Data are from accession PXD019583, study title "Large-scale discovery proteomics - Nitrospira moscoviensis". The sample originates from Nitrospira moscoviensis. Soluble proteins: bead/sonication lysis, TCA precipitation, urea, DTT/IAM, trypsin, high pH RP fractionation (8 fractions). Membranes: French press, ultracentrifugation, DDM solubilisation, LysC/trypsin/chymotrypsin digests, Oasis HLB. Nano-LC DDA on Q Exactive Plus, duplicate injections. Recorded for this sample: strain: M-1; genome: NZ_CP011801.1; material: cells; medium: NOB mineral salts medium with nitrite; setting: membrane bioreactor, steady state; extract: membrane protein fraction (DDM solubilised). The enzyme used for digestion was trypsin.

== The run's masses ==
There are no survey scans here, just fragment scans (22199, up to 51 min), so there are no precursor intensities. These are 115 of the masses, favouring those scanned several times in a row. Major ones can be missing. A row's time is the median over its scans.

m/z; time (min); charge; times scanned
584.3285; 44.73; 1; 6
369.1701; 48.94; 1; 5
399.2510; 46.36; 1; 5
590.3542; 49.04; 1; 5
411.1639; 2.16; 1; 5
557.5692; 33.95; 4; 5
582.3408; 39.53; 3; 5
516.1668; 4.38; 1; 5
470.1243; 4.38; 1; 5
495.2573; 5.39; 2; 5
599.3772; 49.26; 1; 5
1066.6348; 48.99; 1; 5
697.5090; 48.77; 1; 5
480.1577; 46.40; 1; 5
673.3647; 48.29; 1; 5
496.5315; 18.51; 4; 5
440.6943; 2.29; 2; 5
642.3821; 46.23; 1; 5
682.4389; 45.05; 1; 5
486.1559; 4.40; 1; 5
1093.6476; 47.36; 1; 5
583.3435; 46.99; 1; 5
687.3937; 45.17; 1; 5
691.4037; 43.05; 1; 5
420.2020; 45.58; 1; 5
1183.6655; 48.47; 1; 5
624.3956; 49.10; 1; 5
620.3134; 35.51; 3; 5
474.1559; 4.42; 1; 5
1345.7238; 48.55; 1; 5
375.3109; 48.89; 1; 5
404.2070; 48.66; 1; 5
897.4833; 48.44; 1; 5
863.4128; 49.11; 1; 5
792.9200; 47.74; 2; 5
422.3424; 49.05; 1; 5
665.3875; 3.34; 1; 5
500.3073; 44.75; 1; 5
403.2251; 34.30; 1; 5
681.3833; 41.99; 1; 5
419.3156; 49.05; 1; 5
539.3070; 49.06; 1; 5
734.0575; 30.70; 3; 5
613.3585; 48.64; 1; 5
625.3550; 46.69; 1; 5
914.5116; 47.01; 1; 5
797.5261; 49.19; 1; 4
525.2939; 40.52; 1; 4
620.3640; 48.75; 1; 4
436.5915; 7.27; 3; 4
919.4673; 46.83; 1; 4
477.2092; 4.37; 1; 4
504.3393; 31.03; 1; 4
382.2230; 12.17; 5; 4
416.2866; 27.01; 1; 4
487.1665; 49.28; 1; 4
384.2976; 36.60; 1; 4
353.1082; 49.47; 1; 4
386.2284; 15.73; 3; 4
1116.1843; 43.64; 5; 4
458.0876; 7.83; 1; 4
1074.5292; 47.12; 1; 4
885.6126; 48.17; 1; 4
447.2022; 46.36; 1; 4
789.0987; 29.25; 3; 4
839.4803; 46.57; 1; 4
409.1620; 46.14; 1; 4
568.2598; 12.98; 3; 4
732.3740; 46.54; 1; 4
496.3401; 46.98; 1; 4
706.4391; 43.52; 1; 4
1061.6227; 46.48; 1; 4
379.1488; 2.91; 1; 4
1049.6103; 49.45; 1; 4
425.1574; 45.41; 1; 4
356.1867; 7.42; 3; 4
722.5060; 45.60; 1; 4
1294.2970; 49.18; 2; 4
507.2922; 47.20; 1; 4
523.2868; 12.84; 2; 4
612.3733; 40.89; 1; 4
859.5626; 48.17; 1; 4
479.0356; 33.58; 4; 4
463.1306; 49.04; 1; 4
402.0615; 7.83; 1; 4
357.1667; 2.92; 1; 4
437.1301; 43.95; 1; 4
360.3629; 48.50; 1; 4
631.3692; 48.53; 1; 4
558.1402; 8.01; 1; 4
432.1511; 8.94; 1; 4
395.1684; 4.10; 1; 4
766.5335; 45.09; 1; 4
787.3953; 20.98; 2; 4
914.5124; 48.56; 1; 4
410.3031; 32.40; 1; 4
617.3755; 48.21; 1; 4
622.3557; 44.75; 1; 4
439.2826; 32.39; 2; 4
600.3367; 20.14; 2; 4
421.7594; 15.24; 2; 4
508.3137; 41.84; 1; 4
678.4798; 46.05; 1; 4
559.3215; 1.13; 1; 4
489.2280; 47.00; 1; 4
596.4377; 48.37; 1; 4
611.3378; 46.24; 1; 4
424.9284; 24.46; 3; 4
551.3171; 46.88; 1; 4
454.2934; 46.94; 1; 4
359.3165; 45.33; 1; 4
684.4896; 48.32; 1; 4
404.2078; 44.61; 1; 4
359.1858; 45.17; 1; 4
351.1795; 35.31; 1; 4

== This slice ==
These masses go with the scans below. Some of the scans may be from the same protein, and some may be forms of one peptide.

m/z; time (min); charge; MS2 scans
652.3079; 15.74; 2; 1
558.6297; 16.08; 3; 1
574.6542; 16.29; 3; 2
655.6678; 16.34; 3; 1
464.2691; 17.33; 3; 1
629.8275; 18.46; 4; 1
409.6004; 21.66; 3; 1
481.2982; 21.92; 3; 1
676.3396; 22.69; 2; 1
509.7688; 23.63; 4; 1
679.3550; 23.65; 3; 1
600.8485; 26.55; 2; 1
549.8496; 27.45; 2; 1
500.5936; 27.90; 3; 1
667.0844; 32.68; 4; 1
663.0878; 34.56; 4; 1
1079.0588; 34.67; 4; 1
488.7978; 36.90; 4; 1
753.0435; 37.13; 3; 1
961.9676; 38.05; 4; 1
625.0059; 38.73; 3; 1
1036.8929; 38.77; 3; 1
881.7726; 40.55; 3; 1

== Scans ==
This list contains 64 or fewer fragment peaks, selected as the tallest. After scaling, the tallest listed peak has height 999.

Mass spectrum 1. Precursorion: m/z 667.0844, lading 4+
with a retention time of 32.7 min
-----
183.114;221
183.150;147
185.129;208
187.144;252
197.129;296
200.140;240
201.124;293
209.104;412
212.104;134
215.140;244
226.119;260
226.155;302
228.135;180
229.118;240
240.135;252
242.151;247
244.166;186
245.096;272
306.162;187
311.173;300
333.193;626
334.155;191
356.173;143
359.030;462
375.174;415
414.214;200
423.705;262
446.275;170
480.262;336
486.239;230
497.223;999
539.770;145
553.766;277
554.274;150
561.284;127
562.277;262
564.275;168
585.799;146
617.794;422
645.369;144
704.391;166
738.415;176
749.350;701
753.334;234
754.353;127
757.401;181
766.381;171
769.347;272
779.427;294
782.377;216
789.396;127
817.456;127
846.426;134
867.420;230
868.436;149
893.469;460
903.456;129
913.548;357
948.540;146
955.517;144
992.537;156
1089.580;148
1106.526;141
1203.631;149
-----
Peak assignments: 333.193 (y2); 480.262 (y3); 779.427 (y5); 893.469 (y6); 992.537 (y7); 1203.631 (y10); 209.104 (b2); 356.173 (b3); 564.275 (b5); 749.350 (b7); 375.174 (b7(2+)); 423.705 (b8(2+)); 497.223 (b9(2+)); 1106.526 (b10); 553.766 (b10(2+)); 617.794 (b11(2+)); 212.104 (int. GGP); 311.173 (int. PVN); 414.214 (int. NIW); 486.239 (int. QPM(ox)L); 561.284 (int. NIWF); 757.401 (int. PVNIWF)
Best match: AHFAHGQPM(ox)LQVEGGPVNIWFWK
Match probability: 99%

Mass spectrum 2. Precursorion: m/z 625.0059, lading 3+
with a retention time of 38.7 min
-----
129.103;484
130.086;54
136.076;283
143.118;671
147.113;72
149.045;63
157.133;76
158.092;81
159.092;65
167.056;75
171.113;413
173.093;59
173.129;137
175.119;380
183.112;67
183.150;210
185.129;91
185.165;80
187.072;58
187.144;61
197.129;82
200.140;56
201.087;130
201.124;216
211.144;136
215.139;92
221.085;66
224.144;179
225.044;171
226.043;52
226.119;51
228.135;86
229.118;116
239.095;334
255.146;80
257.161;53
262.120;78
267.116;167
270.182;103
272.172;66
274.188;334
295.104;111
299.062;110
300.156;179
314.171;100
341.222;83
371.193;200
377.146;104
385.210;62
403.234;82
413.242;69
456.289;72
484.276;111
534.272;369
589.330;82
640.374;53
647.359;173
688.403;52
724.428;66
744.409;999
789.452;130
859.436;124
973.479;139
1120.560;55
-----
Peak assignments: 175.119 (y1); 274.188 (y2); 403.234 (y3); 534.272 (y4); 647.359 (y5); 744.409 (y6); 859.436 (y7); 973.479 (y8); 171.113 (b2); 300.156 (b3); 371.193 (b4); 484.276 (b5); 640.374 (b7); 158.092 (y1-NH3); 257.161 (y2-NH3); 143.118 (a2); 157.133 (int. AL-CO); 173.093 (int. EA-CO); 183.150 (int. PI-CO); 185.129 (int. AL); 201.087 (int. EA); 201.124 (int. VE-CO); 211.144 (int. PI); 229.118 (int. VE); 262.120 (int. FN); 270.182 (int. LVG); 314.171 (int. EAL); 377.146 (int. FND); 413.242 (int. VEAL)
Best match: AVEALVGLFNDPIMEVR
Match probability: 99%

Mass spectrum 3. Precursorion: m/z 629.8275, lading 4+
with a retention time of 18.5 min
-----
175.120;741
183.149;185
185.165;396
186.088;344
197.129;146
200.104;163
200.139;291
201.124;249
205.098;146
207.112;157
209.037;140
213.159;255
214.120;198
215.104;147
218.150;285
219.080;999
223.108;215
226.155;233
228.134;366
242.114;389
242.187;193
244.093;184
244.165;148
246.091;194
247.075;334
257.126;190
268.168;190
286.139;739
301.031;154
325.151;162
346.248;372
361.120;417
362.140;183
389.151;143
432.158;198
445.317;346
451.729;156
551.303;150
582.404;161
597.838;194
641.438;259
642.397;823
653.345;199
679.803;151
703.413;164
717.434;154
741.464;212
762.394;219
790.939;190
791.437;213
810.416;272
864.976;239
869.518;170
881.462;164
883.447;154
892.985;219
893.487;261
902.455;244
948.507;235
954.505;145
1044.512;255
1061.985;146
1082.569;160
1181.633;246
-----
Peak assignments: 218.150 (y2); 346.248 (y3); 445.317 (y4); 954.505 (y8); 1082.569 (y9); 1181.633 (y10); 790.939 (y14(2+)); 892.985 (y16(2+)); 286.139 (b3); 200.139 (y2-H2O); 201.124 (y2-NH3); 948.507 (y17-NH3(2+)); 791.437 (y14(2+)+i); 893.487 (y16(2+)+i)
Best match: AVDMNAQGFGTLKVQEHQDVKAK as its M+2 isotope
Match probability: 80%
Could also be: AVDMN(deam)AQGFGTLKVQEHQDVKAK as its M+1 isotope 5%
The extra dalton could be deamidation or an isotope peak.

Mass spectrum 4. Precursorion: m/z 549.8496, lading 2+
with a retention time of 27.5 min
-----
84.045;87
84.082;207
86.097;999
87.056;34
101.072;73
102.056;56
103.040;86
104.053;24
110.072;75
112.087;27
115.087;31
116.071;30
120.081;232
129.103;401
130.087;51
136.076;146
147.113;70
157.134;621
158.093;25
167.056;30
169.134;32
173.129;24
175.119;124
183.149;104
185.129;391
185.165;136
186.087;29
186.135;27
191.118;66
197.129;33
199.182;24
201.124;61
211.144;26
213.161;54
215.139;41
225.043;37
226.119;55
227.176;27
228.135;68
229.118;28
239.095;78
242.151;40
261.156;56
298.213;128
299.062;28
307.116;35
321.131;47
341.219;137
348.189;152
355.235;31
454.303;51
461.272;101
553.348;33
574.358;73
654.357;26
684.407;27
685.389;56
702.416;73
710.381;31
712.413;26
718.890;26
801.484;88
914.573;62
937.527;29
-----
Peak assignments: 147.113 (y1); 261.156 (y2); 348.189 (y3); 461.272 (y4); 574.358 (y5); 702.416 (y6); 801.484 (y7); 914.573 (y8); 185.129 (b2); 298.213 (b3); 129.103 (y1-H2O); 130.087 (y1-NH3); 684.407 (y6-H2O); 685.389 (y6-NH3); 157.134 (a2); 173.129 (int. LS-CO); 185.165 (int. LV-CO); 199.182 (int. IL-CO); 201.124 (int. LS); 213.161 (int. LV); 227.176 (int. IL); 228.135 (int. VQ); 242.151 (int. QL); 341.219 (int. LVQ); 355.235 (int. QLL); 454.303 (int. ILVQ); 84.045 (Q-NH3 immonium); 84.082 (K-NH3 immonium); 86.097 (L/I immonium); 87.056 (N immonium); 101.072 (Q immonium); 186.135 (b2+i)
Best match: AILVQLLSNK
Match probability: 99%

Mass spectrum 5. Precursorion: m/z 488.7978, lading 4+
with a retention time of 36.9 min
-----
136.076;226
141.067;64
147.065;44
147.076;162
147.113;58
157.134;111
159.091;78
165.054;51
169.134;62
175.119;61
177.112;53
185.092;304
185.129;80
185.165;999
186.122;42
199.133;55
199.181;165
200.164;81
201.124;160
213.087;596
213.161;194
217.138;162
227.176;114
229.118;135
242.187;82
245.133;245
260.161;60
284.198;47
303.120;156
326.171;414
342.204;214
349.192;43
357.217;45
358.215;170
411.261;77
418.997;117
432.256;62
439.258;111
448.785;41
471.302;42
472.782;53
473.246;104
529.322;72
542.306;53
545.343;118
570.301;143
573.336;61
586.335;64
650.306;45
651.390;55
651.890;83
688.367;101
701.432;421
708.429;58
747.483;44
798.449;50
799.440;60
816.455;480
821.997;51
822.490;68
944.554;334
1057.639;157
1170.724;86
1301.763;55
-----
Peak assignments: 147.113 (y1); 432.256 (y3); 545.343 (y4); 701.432 (y6); 816.455 (y7); 944.554 (y8); 472.782 (y8(2+)); 1057.639 (y9); 529.322 (y9(2+)); 1170.724 (y10); 1301.763 (y11); 651.390 (y11(2+)); 213.161 (b2); 798.449 (y7-H2O); 799.440 (y7-NH3); 185.165 (a2); 326.171 (int. IPD); 342.204 (int. DLI); 358.215 (int. LIM); 439.258 (int. IPDL); 471.302 (int. LIML); 473.246 (int. DLIM); 570.301 (int. PDLIM); 651.890 (y11(2+)+i)
Best match: VIPDLIMLLKDGVLREK
Match probability: 99%

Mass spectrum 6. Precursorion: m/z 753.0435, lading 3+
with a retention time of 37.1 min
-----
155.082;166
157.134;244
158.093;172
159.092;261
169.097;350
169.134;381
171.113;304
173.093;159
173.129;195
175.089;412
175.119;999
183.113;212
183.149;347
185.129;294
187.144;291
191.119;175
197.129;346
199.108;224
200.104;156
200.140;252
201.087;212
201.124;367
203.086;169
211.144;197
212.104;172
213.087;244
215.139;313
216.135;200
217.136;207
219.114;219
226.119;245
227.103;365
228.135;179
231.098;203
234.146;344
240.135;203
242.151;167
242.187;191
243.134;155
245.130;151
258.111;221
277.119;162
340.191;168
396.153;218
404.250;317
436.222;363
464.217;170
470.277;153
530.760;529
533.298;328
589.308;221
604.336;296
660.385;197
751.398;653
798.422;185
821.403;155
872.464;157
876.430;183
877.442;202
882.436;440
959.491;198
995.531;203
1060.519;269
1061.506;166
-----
Peak assignments: 234.146 (y2); 404.250 (y4); 533.298 (y5); 604.336 (y6); 751.398 (y7); 882.436 (y8); 995.531 (y9); 203.086 (b2); 436.222 (b8(2+)); 216.135 (y2-H2O); 175.089 (a2); 258.111 (int. AEG); 470.277 (int. PPFK)
Best match: MAPPFKQAEFDIMFAEGISK
Match probability: 90%

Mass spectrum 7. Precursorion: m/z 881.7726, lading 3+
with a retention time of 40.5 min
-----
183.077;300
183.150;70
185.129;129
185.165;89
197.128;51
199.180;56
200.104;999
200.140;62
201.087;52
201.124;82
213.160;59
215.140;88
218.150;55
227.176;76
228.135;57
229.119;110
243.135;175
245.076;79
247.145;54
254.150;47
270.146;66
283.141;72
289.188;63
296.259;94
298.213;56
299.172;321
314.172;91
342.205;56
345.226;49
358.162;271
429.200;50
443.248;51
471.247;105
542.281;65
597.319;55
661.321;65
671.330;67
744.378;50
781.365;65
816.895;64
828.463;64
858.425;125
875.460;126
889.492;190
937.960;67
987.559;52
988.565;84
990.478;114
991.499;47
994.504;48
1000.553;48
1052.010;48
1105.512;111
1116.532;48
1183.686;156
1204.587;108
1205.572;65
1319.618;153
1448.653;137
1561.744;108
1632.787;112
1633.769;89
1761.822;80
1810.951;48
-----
Peak assignments: 218.150 (y2); 289.188 (y3); 875.460 (y8); 990.478 (y9); 1105.512 (y10); 1204.587 (y11); 1319.618 (y12); 1448.653 (y13); 1561.744 (y14); 781.365 (y14(2+)); 1632.787 (y15); 816.895 (y15(2+)); 1761.822 (y16); 937.960 (y17(2+)); 994.504 (y18(2+)); 1052.010 (y19(2+)); 1116.532 (y20(2+)); 200.104 (b2); 299.172 (b3); 200.140 (y2-H2O); 201.124 (y2-NH3); 858.425 (y8-NH3); 183.077 (b2-NH3); 185.129 (int. AL); 185.165 (int. VL-CO); 199.180 (int. LL-CO); 201.087 (int. EA); 213.160 (int. VL); 215.140 (int. LE-CO); 227.176 (int. LL); 228.135 (int. QV); 229.119 (int. DL); 243.135 (int. LE); 245.076 (int. ED); 314.172 (int. LEA); 342.205 (int. VLE); 358.162 (int. LED); 429.200 (int. ALED); 471.247 (int. LEDL)
Best match: AQVLEDLLEALEDVDDATREEAAK
Match probability: 99%

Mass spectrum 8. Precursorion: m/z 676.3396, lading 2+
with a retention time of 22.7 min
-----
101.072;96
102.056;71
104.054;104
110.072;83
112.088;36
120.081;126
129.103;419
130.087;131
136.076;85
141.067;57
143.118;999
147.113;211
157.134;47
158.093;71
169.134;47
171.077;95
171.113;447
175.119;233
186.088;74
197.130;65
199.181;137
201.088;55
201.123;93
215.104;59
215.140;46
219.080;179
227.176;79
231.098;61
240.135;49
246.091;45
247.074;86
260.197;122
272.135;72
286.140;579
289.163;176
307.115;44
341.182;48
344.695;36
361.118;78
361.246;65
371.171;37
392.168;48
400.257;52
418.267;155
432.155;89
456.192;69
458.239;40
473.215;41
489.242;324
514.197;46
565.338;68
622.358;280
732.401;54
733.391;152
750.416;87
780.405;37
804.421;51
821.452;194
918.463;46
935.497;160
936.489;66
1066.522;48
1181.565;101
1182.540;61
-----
Peak assignments: 147.113 (y1); 260.197 (y2); 361.246 (y3); 418.267 (y4); 565.338 (y5); 622.358 (y6); 750.416 (y7); 821.452 (y8); 935.497 (y9); 1181.565 (y11); 171.113 (b2); 286.140 (b3); 129.103 (y1-H2O); 130.087 (y1-NH3); 400.257 (y4-H2O); 732.401 (y7-H2O); 733.391 (y7-NH3); 804.421 (y8-NH3); 918.463 (y9-NH3); 514.197 (b5-NH3); 143.118 (a2); 158.093 (int. NA-CO); 186.088 (int. NA); 197.130 (int. TL-H2O); 215.104 (int. VD); 215.140 (int. TL); 219.080 (int. DM-CO); 246.091 (int. MN); 247.074 (int. DM); 361.118 (int. DMN); 371.171 (int. NAQG); 432.155 (int. DMNA); 101.072 (Q immonium); 104.054 (M immonium); 120.081 (F immonium)
Best match: AVDMNAQGFGTLK
Match probability: 99%

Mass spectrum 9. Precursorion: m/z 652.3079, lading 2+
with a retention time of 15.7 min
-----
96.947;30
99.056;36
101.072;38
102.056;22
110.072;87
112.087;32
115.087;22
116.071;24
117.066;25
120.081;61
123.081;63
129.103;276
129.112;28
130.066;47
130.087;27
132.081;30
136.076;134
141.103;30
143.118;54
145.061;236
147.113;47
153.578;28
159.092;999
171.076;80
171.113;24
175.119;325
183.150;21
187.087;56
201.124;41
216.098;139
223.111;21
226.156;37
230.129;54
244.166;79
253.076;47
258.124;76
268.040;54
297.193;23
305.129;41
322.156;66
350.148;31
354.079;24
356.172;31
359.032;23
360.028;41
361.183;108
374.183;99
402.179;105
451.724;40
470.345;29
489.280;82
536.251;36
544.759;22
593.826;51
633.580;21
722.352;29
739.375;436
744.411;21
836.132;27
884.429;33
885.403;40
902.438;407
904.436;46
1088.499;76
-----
Peak assignments: 175.119 (y1); 361.183 (y3); 489.280 (y4); 739.375 (y6); 902.438 (y7); 451.724 (y7(2+)); 544.759 (y8(2+)); 145.061 (b2); 216.098 (b3); 402.179 (b4); 722.352 (y6-NH3); 884.429 (y7-H2O); 885.403 (y7-NH3); 536.251 (y8-NH3(2+)); 117.066 (a2); 374.183 (a4); 230.129 (int. AW-CO); 258.124 (int. AW); 322.156 (int. WY-CO); 350.148 (int. WY); 102.056 (E immonium); 112.087 (R-NH3 immonium); 129.112 (R immonium); 136.076 (Y immonium); 159.092 (W immonium)
Best match: SGAWYSYKGER
Match probability: 99%

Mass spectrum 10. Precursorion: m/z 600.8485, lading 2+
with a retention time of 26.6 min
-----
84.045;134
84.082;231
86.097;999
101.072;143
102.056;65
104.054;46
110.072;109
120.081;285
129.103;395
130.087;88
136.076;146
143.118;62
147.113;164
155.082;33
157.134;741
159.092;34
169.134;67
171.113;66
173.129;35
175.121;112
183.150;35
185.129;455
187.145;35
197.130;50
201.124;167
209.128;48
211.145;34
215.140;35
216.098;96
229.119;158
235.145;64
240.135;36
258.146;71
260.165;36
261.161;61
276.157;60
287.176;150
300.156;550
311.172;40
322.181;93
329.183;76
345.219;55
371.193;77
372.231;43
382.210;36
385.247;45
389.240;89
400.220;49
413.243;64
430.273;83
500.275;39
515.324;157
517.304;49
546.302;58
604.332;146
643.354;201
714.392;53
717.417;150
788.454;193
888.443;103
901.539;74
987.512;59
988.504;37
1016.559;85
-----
Peak assignments: 147.113 (y1); 276.157 (y2); 389.240 (y3); 517.304 (y4); 604.332 (y5); 717.417 (y6); 788.454 (y7); 901.539 (y8); 1016.559 (y9); 185.129 (b2); 300.156 (b3); 413.243 (b4); 129.103 (y1-H2O); 130.087 (y1-NH3); 258.146 (y2-H2O); 500.275 (y4-NH3); 157.134 (a2); 385.247 (a4); 173.129 (int. LS-CO); 201.124 (int. LS); 216.098 (int. SQ); 229.119 (int. LD); 311.172 (int. LSQ-H2O); 329.183 (int. LSQ); 371.193 (int. QIE); 400.220 (int. ALSQ); 84.045 (E-H2O immonium); 84.082 (K-NH3 immonium); 86.097 (L/I immonium); 101.072 (Q immonium); 102.056 (E immonium)
Best match: ALDLALSQIEK
Match probability: 99%

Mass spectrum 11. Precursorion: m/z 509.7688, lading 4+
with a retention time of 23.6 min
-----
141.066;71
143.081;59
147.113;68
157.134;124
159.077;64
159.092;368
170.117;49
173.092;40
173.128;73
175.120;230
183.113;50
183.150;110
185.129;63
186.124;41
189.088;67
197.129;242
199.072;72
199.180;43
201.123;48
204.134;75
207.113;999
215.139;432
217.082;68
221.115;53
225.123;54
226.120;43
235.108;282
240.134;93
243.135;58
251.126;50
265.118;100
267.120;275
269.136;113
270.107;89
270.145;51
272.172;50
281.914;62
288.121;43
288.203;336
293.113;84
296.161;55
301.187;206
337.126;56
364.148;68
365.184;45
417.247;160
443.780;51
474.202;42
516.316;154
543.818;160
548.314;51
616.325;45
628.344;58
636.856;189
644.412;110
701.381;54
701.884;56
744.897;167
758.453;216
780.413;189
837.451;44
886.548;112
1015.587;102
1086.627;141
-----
Peak assignments: 175.120 (y1); 288.203 (y2); 417.247 (y3); 516.316 (y4); 644.412 (y5); 758.453 (y6); 886.548 (y7); 443.780 (y7(2+)); 1015.587 (y8); 1086.627 (y9); 543.818 (y9(2+)); 636.856 (y10(2+)); 701.381 (y11(2+)); 744.897 (y12(2+)); 780.413 (y13(2+)); 235.108 (b2); 364.148 (b3); 628.344 (y10-NH3(2+)); 207.113 (a2); 141.066 (int. AS-H2O); 157.134 (int. IA-CO); 159.077 (int. AS); 185.129 (int. IA); 189.088 (int. SE-CO); 199.072 (int. SE-H2O); 215.139 (int. EI-CO); 217.082 (int. SE); 225.123 (int. EI-H2O); 243.135 (int. EI); 265.118 (int. YE-CO); 270.107 (int. ASE-H2O); 288.121 (int. ASE); 293.113 (int. YE); 474.202 (int. ASEW); 159.092 (W immonium); 701.884 (y11(2+)+i)
Best match: AYEIASEWAEKNKVELR
Match probability: 99%

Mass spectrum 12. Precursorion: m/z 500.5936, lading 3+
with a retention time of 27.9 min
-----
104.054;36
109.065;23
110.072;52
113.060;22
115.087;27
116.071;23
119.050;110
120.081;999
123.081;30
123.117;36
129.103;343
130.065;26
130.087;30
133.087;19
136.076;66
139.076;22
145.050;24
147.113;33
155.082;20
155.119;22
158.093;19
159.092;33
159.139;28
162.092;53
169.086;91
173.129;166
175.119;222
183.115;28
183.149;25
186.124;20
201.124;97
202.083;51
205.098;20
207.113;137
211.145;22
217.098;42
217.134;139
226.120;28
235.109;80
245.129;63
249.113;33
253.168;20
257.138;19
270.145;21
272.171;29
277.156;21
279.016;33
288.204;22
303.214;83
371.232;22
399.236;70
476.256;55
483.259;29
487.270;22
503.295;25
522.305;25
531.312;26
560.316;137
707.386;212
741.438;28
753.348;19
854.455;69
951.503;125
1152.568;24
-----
Peak assignments: 175.119 (y1); 303.214 (y2); 503.295 (y4); 560.316 (y5); 707.386 (y6); 854.455 (y7); 951.503 (y8); 476.256 (y8(2+)); 235.109 (b2); 158.093 (y1-NH3); 217.098 (b2-H2O); 207.113 (a2); 173.129 (int. SI-CO); 183.115 (int. SI-H2O); 201.124 (int. SI); 202.083 (int. SN); 205.098 (int. FG); 217.134 (int. PF-CO); 245.129 (int. PF); 120.081 (F immonium)
Best match: FSISNPFFGAEKR
Match probability: 99%

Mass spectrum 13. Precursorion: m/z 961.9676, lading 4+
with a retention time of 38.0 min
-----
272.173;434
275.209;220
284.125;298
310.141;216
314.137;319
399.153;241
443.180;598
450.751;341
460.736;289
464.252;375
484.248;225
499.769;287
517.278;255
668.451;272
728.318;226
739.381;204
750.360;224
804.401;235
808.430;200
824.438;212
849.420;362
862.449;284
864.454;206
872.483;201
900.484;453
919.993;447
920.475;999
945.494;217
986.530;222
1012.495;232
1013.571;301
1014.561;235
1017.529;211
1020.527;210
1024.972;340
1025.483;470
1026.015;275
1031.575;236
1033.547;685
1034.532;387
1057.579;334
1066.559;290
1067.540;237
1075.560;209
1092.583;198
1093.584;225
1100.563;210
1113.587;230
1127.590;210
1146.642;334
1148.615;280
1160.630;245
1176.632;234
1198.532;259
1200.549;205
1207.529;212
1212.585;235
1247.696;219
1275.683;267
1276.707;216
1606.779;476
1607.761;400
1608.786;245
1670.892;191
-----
Peak assignments: 275.209 (y2); 824.438 (y7); 1066.559 (y9); 1606.779 (y15); 1024.972 (y19(2+)); 750.360 (b7); 849.420 (b8); 920.475 (b9); 460.736 (b9(2+)); 1033.547 (b10); 517.278 (b10(2+)); 1146.642 (b11); 314.137 (int. DPT); 399.153 (int. PDDA); 443.180 (int. EDPT); 1025.483 (y19(2+)+i)
Best match: ALHDGQQVAILLEYEDPTEDPDDAAALEFMVGDKK as its M+1 isotope
Match probability: 90%

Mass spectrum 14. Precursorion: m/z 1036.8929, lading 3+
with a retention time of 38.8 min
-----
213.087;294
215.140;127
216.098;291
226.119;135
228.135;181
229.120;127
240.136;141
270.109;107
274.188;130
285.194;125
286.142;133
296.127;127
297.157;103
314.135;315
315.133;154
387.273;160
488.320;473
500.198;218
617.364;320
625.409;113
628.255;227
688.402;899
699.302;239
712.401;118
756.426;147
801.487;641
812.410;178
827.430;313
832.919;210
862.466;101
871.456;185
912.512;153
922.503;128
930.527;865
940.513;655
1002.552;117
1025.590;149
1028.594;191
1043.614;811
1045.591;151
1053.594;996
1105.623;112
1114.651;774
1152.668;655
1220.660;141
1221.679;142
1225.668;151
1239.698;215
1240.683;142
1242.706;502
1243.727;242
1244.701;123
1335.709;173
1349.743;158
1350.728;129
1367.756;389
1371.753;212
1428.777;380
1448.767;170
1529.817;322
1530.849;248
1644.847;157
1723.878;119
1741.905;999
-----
Peak assignments: 274.188 (y2); 387.273 (y3); 488.320 (y4); 617.364 (y5); 688.402 (y6); 801.487 (y7); 930.527 (y8); 1043.614 (y9); 1114.651 (y10); 1242.706 (y11); 1371.753 (y12); 1428.777 (y13); 1529.817 (y14); 1644.847 (y15); 1741.905 (y16); 871.456 (y16(2+)); 712.401 (b7); 827.430 (b8); 940.513 (b9); 1053.594 (b10); 1152.668 (b11); 1239.698 (b12); 1367.756 (b13); 912.512 (y8-H2O); 1723.878 (y16-H2O); 922.503 (b9-H2O); 1221.679 (b12-H2O); 1349.743 (b13-H2O); 1350.728 (b13-NH3); 213.087 (int. PD); 215.140 (int. TL); 216.098 (int. SQ); 226.119 (int. QP); 228.135 (int. VQ); 229.120 (int. DL); 296.127 (int. PDT-H2O); 314.135 (int. PDT); 315.133 (int. QAD); 500.198 (int. PDTGE)
Best match: KLGVQADDLLVSQPDTGEQALEIAETLVR
Match probability: 99%

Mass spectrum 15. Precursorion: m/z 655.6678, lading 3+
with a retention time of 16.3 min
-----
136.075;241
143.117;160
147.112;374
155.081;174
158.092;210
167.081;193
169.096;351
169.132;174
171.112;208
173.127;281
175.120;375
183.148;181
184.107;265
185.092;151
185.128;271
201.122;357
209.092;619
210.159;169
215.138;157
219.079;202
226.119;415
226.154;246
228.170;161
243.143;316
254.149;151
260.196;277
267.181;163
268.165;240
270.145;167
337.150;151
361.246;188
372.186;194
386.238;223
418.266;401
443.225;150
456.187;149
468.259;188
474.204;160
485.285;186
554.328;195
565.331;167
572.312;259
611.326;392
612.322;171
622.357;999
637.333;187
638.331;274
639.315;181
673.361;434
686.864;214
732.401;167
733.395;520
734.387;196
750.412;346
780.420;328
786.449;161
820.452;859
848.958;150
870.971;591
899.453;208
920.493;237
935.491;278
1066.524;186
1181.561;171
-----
Compared with scan 8, the neutral mass is about 613.32 Da heavier. The peaks in common include that scan's y2, y3, y4, y5, y6, y7, y9 and y11. Shifted by that mass: scan 8's b3 to 899.453 (b8 here).
Peak assignments: 147.112 (y1); 260.196 (y2); 361.246 (y3); 418.266 (y4); 565.331 (y5); 622.357 (y6); 750.412 (y7); 935.491 (y9); 1066.524 (y10); 1181.561 (y11); 243.143 (b2); 372.186 (b3); 899.453 (b8); 201.122 (y4-NH3(2+)); 732.401 (y7-H2O); 733.395 (y7-NH3); 226.119 (b2-NH3); 443.225 (int. ENKA)
Best match: NKENKAVDMNAQGFGTLK
Match probability: 99%

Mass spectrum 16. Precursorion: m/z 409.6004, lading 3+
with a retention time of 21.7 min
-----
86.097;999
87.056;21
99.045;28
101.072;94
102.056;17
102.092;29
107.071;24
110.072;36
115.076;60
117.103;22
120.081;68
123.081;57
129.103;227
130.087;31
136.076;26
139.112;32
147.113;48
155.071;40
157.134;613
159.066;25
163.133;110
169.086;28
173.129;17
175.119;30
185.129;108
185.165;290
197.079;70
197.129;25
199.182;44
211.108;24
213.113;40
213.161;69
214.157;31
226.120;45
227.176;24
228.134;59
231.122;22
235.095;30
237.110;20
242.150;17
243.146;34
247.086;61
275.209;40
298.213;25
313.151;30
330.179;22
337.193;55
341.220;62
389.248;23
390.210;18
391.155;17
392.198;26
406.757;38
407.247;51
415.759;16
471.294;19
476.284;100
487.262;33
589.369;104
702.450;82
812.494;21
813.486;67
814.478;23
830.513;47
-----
Relative to scan 4, this peptide measures about 128.09 Da heavier. The peaks in common include that scan's b2, b3 and y1. Shifted by that mass: scan 4's y2 to 389.248 (y3 here), y3 to 476.284 (y4 here), y4 to 589.369 (y5 here), y5 to 702.450 (y6 here), y6 to 830.513 (y7 here).
Peak assignments: 147.113 (y1); 275.209 (y2); 389.248 (y3); 476.284 (y4); 589.369 (y5); 702.450 (y6); 830.513 (y7); 415.759 (y7(2+)); 185.129 (b2); 298.213 (b3); 129.103 (y1-H2O); 130.087 (y1-NH3); 812.494 (y7-H2O); 813.486 (y7-NH3); 406.757 (y7-H2O(2+)); 407.247 (y7-NH3(2+)); 157.134 (a2); 185.165 (int. LV-CO); 199.182 (int. IL-CO); 213.161 (int. LV); 214.157 (int. QL-CO); 227.176 (int. IL); 228.134 (int. VQ); 242.150 (int. QL); 243.146 (int. NK); 330.179 (int. SNK); 341.220 (int. LVQ); 86.097 (L/I immonium); 87.056 (N immonium); 101.072 (Q immonium)
Best match: AILVQLLSNKK
Match probability: 99%

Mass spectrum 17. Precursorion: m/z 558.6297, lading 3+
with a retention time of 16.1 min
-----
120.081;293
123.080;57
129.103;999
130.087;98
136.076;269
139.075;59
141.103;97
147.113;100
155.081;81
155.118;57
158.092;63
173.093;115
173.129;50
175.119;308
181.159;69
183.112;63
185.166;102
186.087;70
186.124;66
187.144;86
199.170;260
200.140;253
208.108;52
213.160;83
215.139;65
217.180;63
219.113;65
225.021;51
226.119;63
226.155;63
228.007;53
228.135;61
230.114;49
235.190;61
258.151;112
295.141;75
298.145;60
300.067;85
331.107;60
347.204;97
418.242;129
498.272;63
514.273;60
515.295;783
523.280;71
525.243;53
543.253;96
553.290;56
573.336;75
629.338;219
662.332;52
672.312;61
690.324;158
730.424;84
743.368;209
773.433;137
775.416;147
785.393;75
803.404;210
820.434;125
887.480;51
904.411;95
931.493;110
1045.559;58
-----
Peak assignments: 175.119 (y1); 347.204 (y3); 418.242 (y4); 515.295 (y5); 258.151 (y5(2+)); 629.338 (y6); 543.253 (b5); 690.324 (b6); 803.404 (b7); 931.493 (b8); 523.280 (b9(2+)); 158.092 (y1-NH3); 498.272 (y5-NH3); 525.243 (b5-H2O); 672.312 (b6-H2O); 785.393 (b7-H2O); 514.273 (b9-H2O(2+)); 173.093 (a2); 775.416 (a7); 120.081 (F immonium)
Best match: EAARDFLKNNPATAR
Match probability: 99%

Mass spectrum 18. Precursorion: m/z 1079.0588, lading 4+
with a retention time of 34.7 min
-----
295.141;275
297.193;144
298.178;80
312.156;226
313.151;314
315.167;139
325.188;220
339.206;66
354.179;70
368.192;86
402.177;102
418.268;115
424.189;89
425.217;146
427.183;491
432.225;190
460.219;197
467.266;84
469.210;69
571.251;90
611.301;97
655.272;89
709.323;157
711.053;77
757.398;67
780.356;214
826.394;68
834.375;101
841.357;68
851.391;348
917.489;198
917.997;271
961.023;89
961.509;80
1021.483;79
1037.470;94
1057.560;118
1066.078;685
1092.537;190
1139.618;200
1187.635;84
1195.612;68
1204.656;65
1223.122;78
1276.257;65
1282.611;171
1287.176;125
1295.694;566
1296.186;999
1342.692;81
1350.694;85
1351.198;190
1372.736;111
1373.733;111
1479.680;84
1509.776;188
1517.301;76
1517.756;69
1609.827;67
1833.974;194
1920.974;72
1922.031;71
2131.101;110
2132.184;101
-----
Peak assignments: 418.268 (y4); 1372.736 (y11); 1509.776 (y12); 1833.974 (y15); 917.489 (y15(2+)); 1920.974 (y16); 961.023 (y16(2+)); 2131.101 (y18); 1066.078 (y18(2+)); 711.053 (y18(3+)); 1139.618 (y19(2+)); 1295.694 (y22(2+)); 1609.827 (y27(2+)); 339.206 (b4); 1021.483 (b11); 1092.537 (b12); 1057.560 (y18-NH3(2+)); 1287.176 (y22-NH3(2+)); 1350.694 (y23-H2O(2+)); 1351.198 (y23-NH3(2+)); 295.141 (int. QPS-H2O); 298.178 (int. PLS); 312.156 (int. PVD); 313.151 (int. QPS); 315.167 (int. SQV); 325.188 (int. VQP); 354.179 (int. PNAA); 402.177 (int. WSQ); 425.217 (int. PNAAA); 427.183 (int. PVDD); 460.219 (int. PSQF); 917.997 (y15(2+)+i); 1296.186 (y22(2+)+i); 1373.733 (y11+i)
Best match: GALPVDDPNAAAWSQVQPSQFPLSPQVHWQNRIQEATVK as its M+3 isotope
Match probability: 85%
Could also be: another sequence or form 15%

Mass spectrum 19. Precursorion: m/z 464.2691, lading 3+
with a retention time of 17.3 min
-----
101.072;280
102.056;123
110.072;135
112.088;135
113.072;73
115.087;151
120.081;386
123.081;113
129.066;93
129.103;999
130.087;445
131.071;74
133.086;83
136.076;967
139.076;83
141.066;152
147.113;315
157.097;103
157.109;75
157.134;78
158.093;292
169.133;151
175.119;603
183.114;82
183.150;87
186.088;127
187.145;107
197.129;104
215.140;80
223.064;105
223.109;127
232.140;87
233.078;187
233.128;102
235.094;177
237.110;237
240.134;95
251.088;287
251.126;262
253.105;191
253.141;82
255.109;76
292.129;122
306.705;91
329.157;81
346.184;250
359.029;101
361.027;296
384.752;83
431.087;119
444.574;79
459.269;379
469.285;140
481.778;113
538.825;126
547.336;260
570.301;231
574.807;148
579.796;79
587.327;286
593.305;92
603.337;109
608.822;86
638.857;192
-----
Peak assignments: 175.119 (y1); 232.140 (y2); 346.184 (y3); 459.269 (y4); 587.327 (y5); 574.807 (y10(2+)); 638.857 (y11(2+)); 157.109 (y1-H2O); 158.093 (y1-NH3); 329.157 (y3-NH3); 570.301 (y5-NH3); 101.072 (Q immonium); 112.088 (R-NH3 immonium); 136.076 (Y immonium)
Best match: LKTLSPYQLNGR as its M+1 isotope
Match probability: 99%

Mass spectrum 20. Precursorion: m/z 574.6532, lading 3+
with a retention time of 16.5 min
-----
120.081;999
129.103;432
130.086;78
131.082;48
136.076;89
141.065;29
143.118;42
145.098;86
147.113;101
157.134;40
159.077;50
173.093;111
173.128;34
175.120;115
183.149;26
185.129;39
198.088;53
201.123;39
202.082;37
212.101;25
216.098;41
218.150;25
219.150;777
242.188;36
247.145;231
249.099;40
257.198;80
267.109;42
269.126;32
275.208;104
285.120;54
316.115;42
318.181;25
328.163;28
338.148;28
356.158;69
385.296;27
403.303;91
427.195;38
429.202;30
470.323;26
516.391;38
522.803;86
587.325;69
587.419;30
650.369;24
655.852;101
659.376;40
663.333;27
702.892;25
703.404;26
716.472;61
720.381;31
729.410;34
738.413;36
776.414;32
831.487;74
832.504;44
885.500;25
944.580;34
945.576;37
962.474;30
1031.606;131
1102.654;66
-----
Peak assignments: 147.113 (y1); 275.208 (y2); 403.303 (y3); 516.391 (y4); 587.419 (y5); 716.472 (y6); 831.487 (y7); 944.580 (y8); 1031.606 (y9); 1102.654 (y10); 659.376 (y13(2+)); 702.892 (y14(2+)); 738.413 (y15(2+)); 247.145 (b2); 318.181 (b3); 129.103 (y1-H2O); 130.086 (y1-NH3); 257.198 (y2-H2O); 385.296 (y3-H2O); 650.369 (y13-H2O(2+)); 729.410 (y15-H2O(2+)); 219.150 (a2); 131.082 (int. AS-CO); 141.065 (int. AS-H2O); 145.098 (int. TA-CO); 157.134 (int. AI-CO); 159.077 (int. AS); 173.093 (int. TA); 173.128 (int. SL-CO); 185.129 (int. AI); 198.088 (int. ASG-H2O); 201.123 (int. SL); 202.082 (int. SGG); 216.098 (int. ASG); 242.188 (int. IK); 316.115 (int. DEA); 429.202 (int. LDEA); 120.081 (F immonium); 945.576 (y8+i)
Best match: FVASGGTASLDEAIKKK
Match probability: 99%

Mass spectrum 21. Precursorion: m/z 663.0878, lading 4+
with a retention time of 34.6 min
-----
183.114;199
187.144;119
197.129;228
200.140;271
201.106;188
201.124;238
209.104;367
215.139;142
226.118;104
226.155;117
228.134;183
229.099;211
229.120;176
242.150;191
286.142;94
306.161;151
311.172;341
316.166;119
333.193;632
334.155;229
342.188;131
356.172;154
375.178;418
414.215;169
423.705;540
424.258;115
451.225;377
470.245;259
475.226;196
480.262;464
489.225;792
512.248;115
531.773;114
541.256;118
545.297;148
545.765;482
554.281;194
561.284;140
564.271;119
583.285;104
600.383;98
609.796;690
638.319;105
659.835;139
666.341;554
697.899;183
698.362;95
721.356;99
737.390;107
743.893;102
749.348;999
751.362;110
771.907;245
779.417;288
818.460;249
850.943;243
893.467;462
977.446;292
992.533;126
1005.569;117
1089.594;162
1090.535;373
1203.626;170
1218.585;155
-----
Against scan 1, the neutral mass is about 15.99 Da lighter. Recurring here: scan 1's b7(2+), b8(2+), y2, y3, y5, y6, y7 and y10. Shifted by that mass, divided by the ion's charge: scan 1's b9(2+) to 489.225, b10 to 1090.535, b10(2+) to 545.765, b11(2+) to 609.796.
Peak assignments: 333.193 (y2); 480.262 (y3); 666.341 (y4); 779.417 (y5); 893.467 (y6); 992.533 (y7); 1089.594 (y8); 545.297 (y8(2+)); 1203.626 (y10); 209.104 (b2); 356.172 (b3); 564.271 (b5); 749.348 (b7); 375.178 (b7(2+)); 423.705 (b8(2+)); 977.446 (b9); 489.225 (b9(2+)); 1090.535 (b10); 545.765 (b10(2+)); 1218.585 (b11); 609.796 (b11(2+)); 316.166 (y2-NH3); 721.356 (a7); 197.129 (int. PV); 200.140 (int. QV-CO); 201.106 (int. PM-CO); 201.124 (int. VE-CO); 226.118 (int. QP); 228.134 (int. QV); 229.099 (int. PM); 229.120 (int. VE); 242.150 (int. LQ); 286.142 (int. VEG); 306.161 (int. WF-CO); 311.172 (int. PVN); 334.155 (int. WF); 342.188 (int. PML); 414.215 (int. NIW); 424.258 (int. PVNI); 470.245 (int. QPML); 561.284 (int. NIWF)
Best match: AHFAHGQPMLQVEGGPVNIWFWK
Match probability: 99%

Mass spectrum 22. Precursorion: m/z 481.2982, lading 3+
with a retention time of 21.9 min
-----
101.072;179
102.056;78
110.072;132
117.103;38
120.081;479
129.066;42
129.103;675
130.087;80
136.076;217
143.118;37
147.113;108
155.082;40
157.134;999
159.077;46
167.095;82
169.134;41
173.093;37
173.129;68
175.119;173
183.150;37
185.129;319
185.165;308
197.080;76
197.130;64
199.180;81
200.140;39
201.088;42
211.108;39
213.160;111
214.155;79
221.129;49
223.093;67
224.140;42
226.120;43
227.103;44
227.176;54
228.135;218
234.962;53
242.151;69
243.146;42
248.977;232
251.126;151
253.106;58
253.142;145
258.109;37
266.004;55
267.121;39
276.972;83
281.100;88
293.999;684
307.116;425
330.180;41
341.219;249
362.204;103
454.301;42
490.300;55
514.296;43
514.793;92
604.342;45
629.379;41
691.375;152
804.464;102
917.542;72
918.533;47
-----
Against scan 16, this peptide measures about 215.09 Da heavier. Shared peaks include scan 16's b2. Moved by the same mass: scan 16's y1 to 362.204 (y4 here), y2 to 490.300 (y5 here), y3 to 604.342 (y6 here), y4 to 691.375 (y7 here), y5 to 804.464 (y8 here).
Peak assignments: 362.204 (y4); 490.300 (y5); 604.342 (y6); 691.375 (y7); 804.464 (y8); 917.542 (y9); 629.379 (y12(2+)); 185.129 (b2); 102.056 (y1-H2O); 159.077 (y2-H2O); 173.093 (y4-NH3(2+)); 514.296 (y10-H2O(2+)); 514.793 (y10-NH3(2+)); 157.134 (a2); 243.146 (int. KGG); 330.180 (int. SNK); 341.219 (int. LVQ); 454.301 (int. ILVQ); 101.072 (Q immonium)
Best match: AILVQLLSNKKGGT
Match probability: 99%

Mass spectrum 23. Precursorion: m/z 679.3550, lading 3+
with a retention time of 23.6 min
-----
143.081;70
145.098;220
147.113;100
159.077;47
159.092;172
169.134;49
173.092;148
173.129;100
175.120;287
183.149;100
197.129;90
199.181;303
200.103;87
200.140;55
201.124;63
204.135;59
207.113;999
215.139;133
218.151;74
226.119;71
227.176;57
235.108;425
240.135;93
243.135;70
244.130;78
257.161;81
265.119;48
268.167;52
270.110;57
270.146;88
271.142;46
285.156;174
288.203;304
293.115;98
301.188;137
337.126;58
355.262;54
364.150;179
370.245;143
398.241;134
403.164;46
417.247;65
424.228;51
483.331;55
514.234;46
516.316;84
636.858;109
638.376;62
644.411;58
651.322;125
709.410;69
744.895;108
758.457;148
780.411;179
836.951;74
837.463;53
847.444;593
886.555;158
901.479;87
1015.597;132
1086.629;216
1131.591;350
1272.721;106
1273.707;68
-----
The same neutral mass as scan 11, in a different charge state and at about the same time. The peaks in common include that scan's y5, y6, y7, y8, y9, y10(2+), y12(2+) and y13(2+).
Peak assignments: 175.120 (y1); 288.203 (y2); 417.247 (y3); 516.316 (y4); 644.411 (y5); 758.457 (y6); 886.555 (y7); 1015.597 (y8); 1086.629 (y9); 1272.721 (y10); 636.858 (y10(2+)); 744.895 (y12(2+)); 780.411 (y13(2+)); 836.951 (y14(2+)); 901.479 (y15(2+)); 235.108 (b2); 364.150 (b3); 207.113 (a2); 159.077 (int. AS); 215.139 (int. EI-CO); 243.135 (int. EI); 265.119 (int. YE-CO); 293.115 (int. YE); 403.164 (int. SEW); 159.092 (W immonium)
Best match: AYEIASEWAEKNKVELR
Match probability: 99%

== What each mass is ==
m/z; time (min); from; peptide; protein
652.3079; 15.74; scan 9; SGAWYSYKGER; recA
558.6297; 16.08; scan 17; EAARDFLKNNPATAR; recA
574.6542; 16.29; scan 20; FVASGGTASLDEAIKKK; porC
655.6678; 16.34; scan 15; NKENKAVDMNAQGFGTLK; Putative nitrite oxidoreductase, membrane subunit (A0A0K2G877)
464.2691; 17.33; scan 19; LKTLSPYQLNGR as its M+1 isotope; argF
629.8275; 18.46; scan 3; AVDMNAQGFGTLKVQEHQDVKAK as its M+2 isotope (uncertain); Putative nitrite oxidoreductase, membrane subunit (A0A0K2G877)
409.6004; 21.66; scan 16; AILVQLLSNKK; argF
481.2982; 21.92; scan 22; AILVQLLSNKKGGT; argF
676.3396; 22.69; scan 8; AVDMNAQGFGTLK; Putative nitrite oxidoreductase, membrane subunit (A0A0K2G877)
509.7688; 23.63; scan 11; AYEIASEWAEKNKVELR; porC
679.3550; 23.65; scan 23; AYEIASEWAEKNKVELR; porC
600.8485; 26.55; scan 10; ALDLALSQIEK; recA
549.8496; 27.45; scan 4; AILVQLLSNK; argF
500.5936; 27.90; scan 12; FSISNPFFGAEKR; porC
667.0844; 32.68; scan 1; AHFAHGQPM(ox)LQVEGGPVNIWFWK; Putative nitrite oxidoreductase, membrane subunit (A0A0K2G877)
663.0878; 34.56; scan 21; AHFAHGQPMLQVEGGPVNIWFWK; Putative nitrite oxidoreductase, membrane subunit (A0A0K2G877)
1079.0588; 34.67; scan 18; GALPVDDPNAAAWSQVQPSQFPLSPQVHWQNRIQEATVK as its M+3 isotope; Putative nitrite oxidoreductase, membrane subunit (A0A0K2G877)
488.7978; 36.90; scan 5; VIPDLIMLLKDGVLREK; HEAT repeat domain-containing protein (A0A0K2GJ22)
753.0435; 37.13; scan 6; MAPPFKQAEFDIMFAEGISK; recA
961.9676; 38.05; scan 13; ALHDGQQVAILLEYEDPTEDPDDAAALEFMVGDKK as its M+1 isotope; Putative nitrite oxidoreductase, membrane subunit (A0A0K2G877)
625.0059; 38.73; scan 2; AVEALVGLFNDPIMEVR; HEAT repeat domain-containing protein (A0A0K2GJ22)
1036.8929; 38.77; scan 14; KLGVQADDLLVSQPDTGEQALEIAETLVR; recA
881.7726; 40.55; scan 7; AQVLEDLLEALEDVDDATREEAAK; HEAT repeat domain-containing protein (A0A0K2GJ22)

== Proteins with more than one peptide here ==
- Scans 1, 3, 8, 13, 15, 18 and 21: 6 peptides of Putative nitrite oxidoreductase, membrane subunit (NITMOv2_0740, A0A0K2G877). These scans cover residues 47-85 and 91-176 of its 279 residues.
- Scans 2, 5 and 7: 3 peptides of HEAT repeat domain-containing protein (NITMOv2_4500, A0A0K2GJ22). These scans cover residues 2-25, 66-82 and 337-353 of its 454 residues.
- Scans 4, 16, 19 and 22: 4 peptides of Ornithine carbamoyltransferase (argF, A0A0K2G776). These scans cover residues 253-264 and 312-325 of its 325 residues.
- Scans 6, 9, 10, 14 and 17: 5 peptides of Protein RecA (recA, A0A0K2GE94). These scans cover residues 10-20, 108-136, 253-272, 289-299 and 305-319 of its 357 residues.
- Scans 11, 12, 20 and 23: 3 peptides of Pyruvate:ferredoxin oxidoreductase gamma subunit (porC, A0A0K2G9G6). These scans cover residues 35-47, 177-193 and 211-227 of its 235 residues.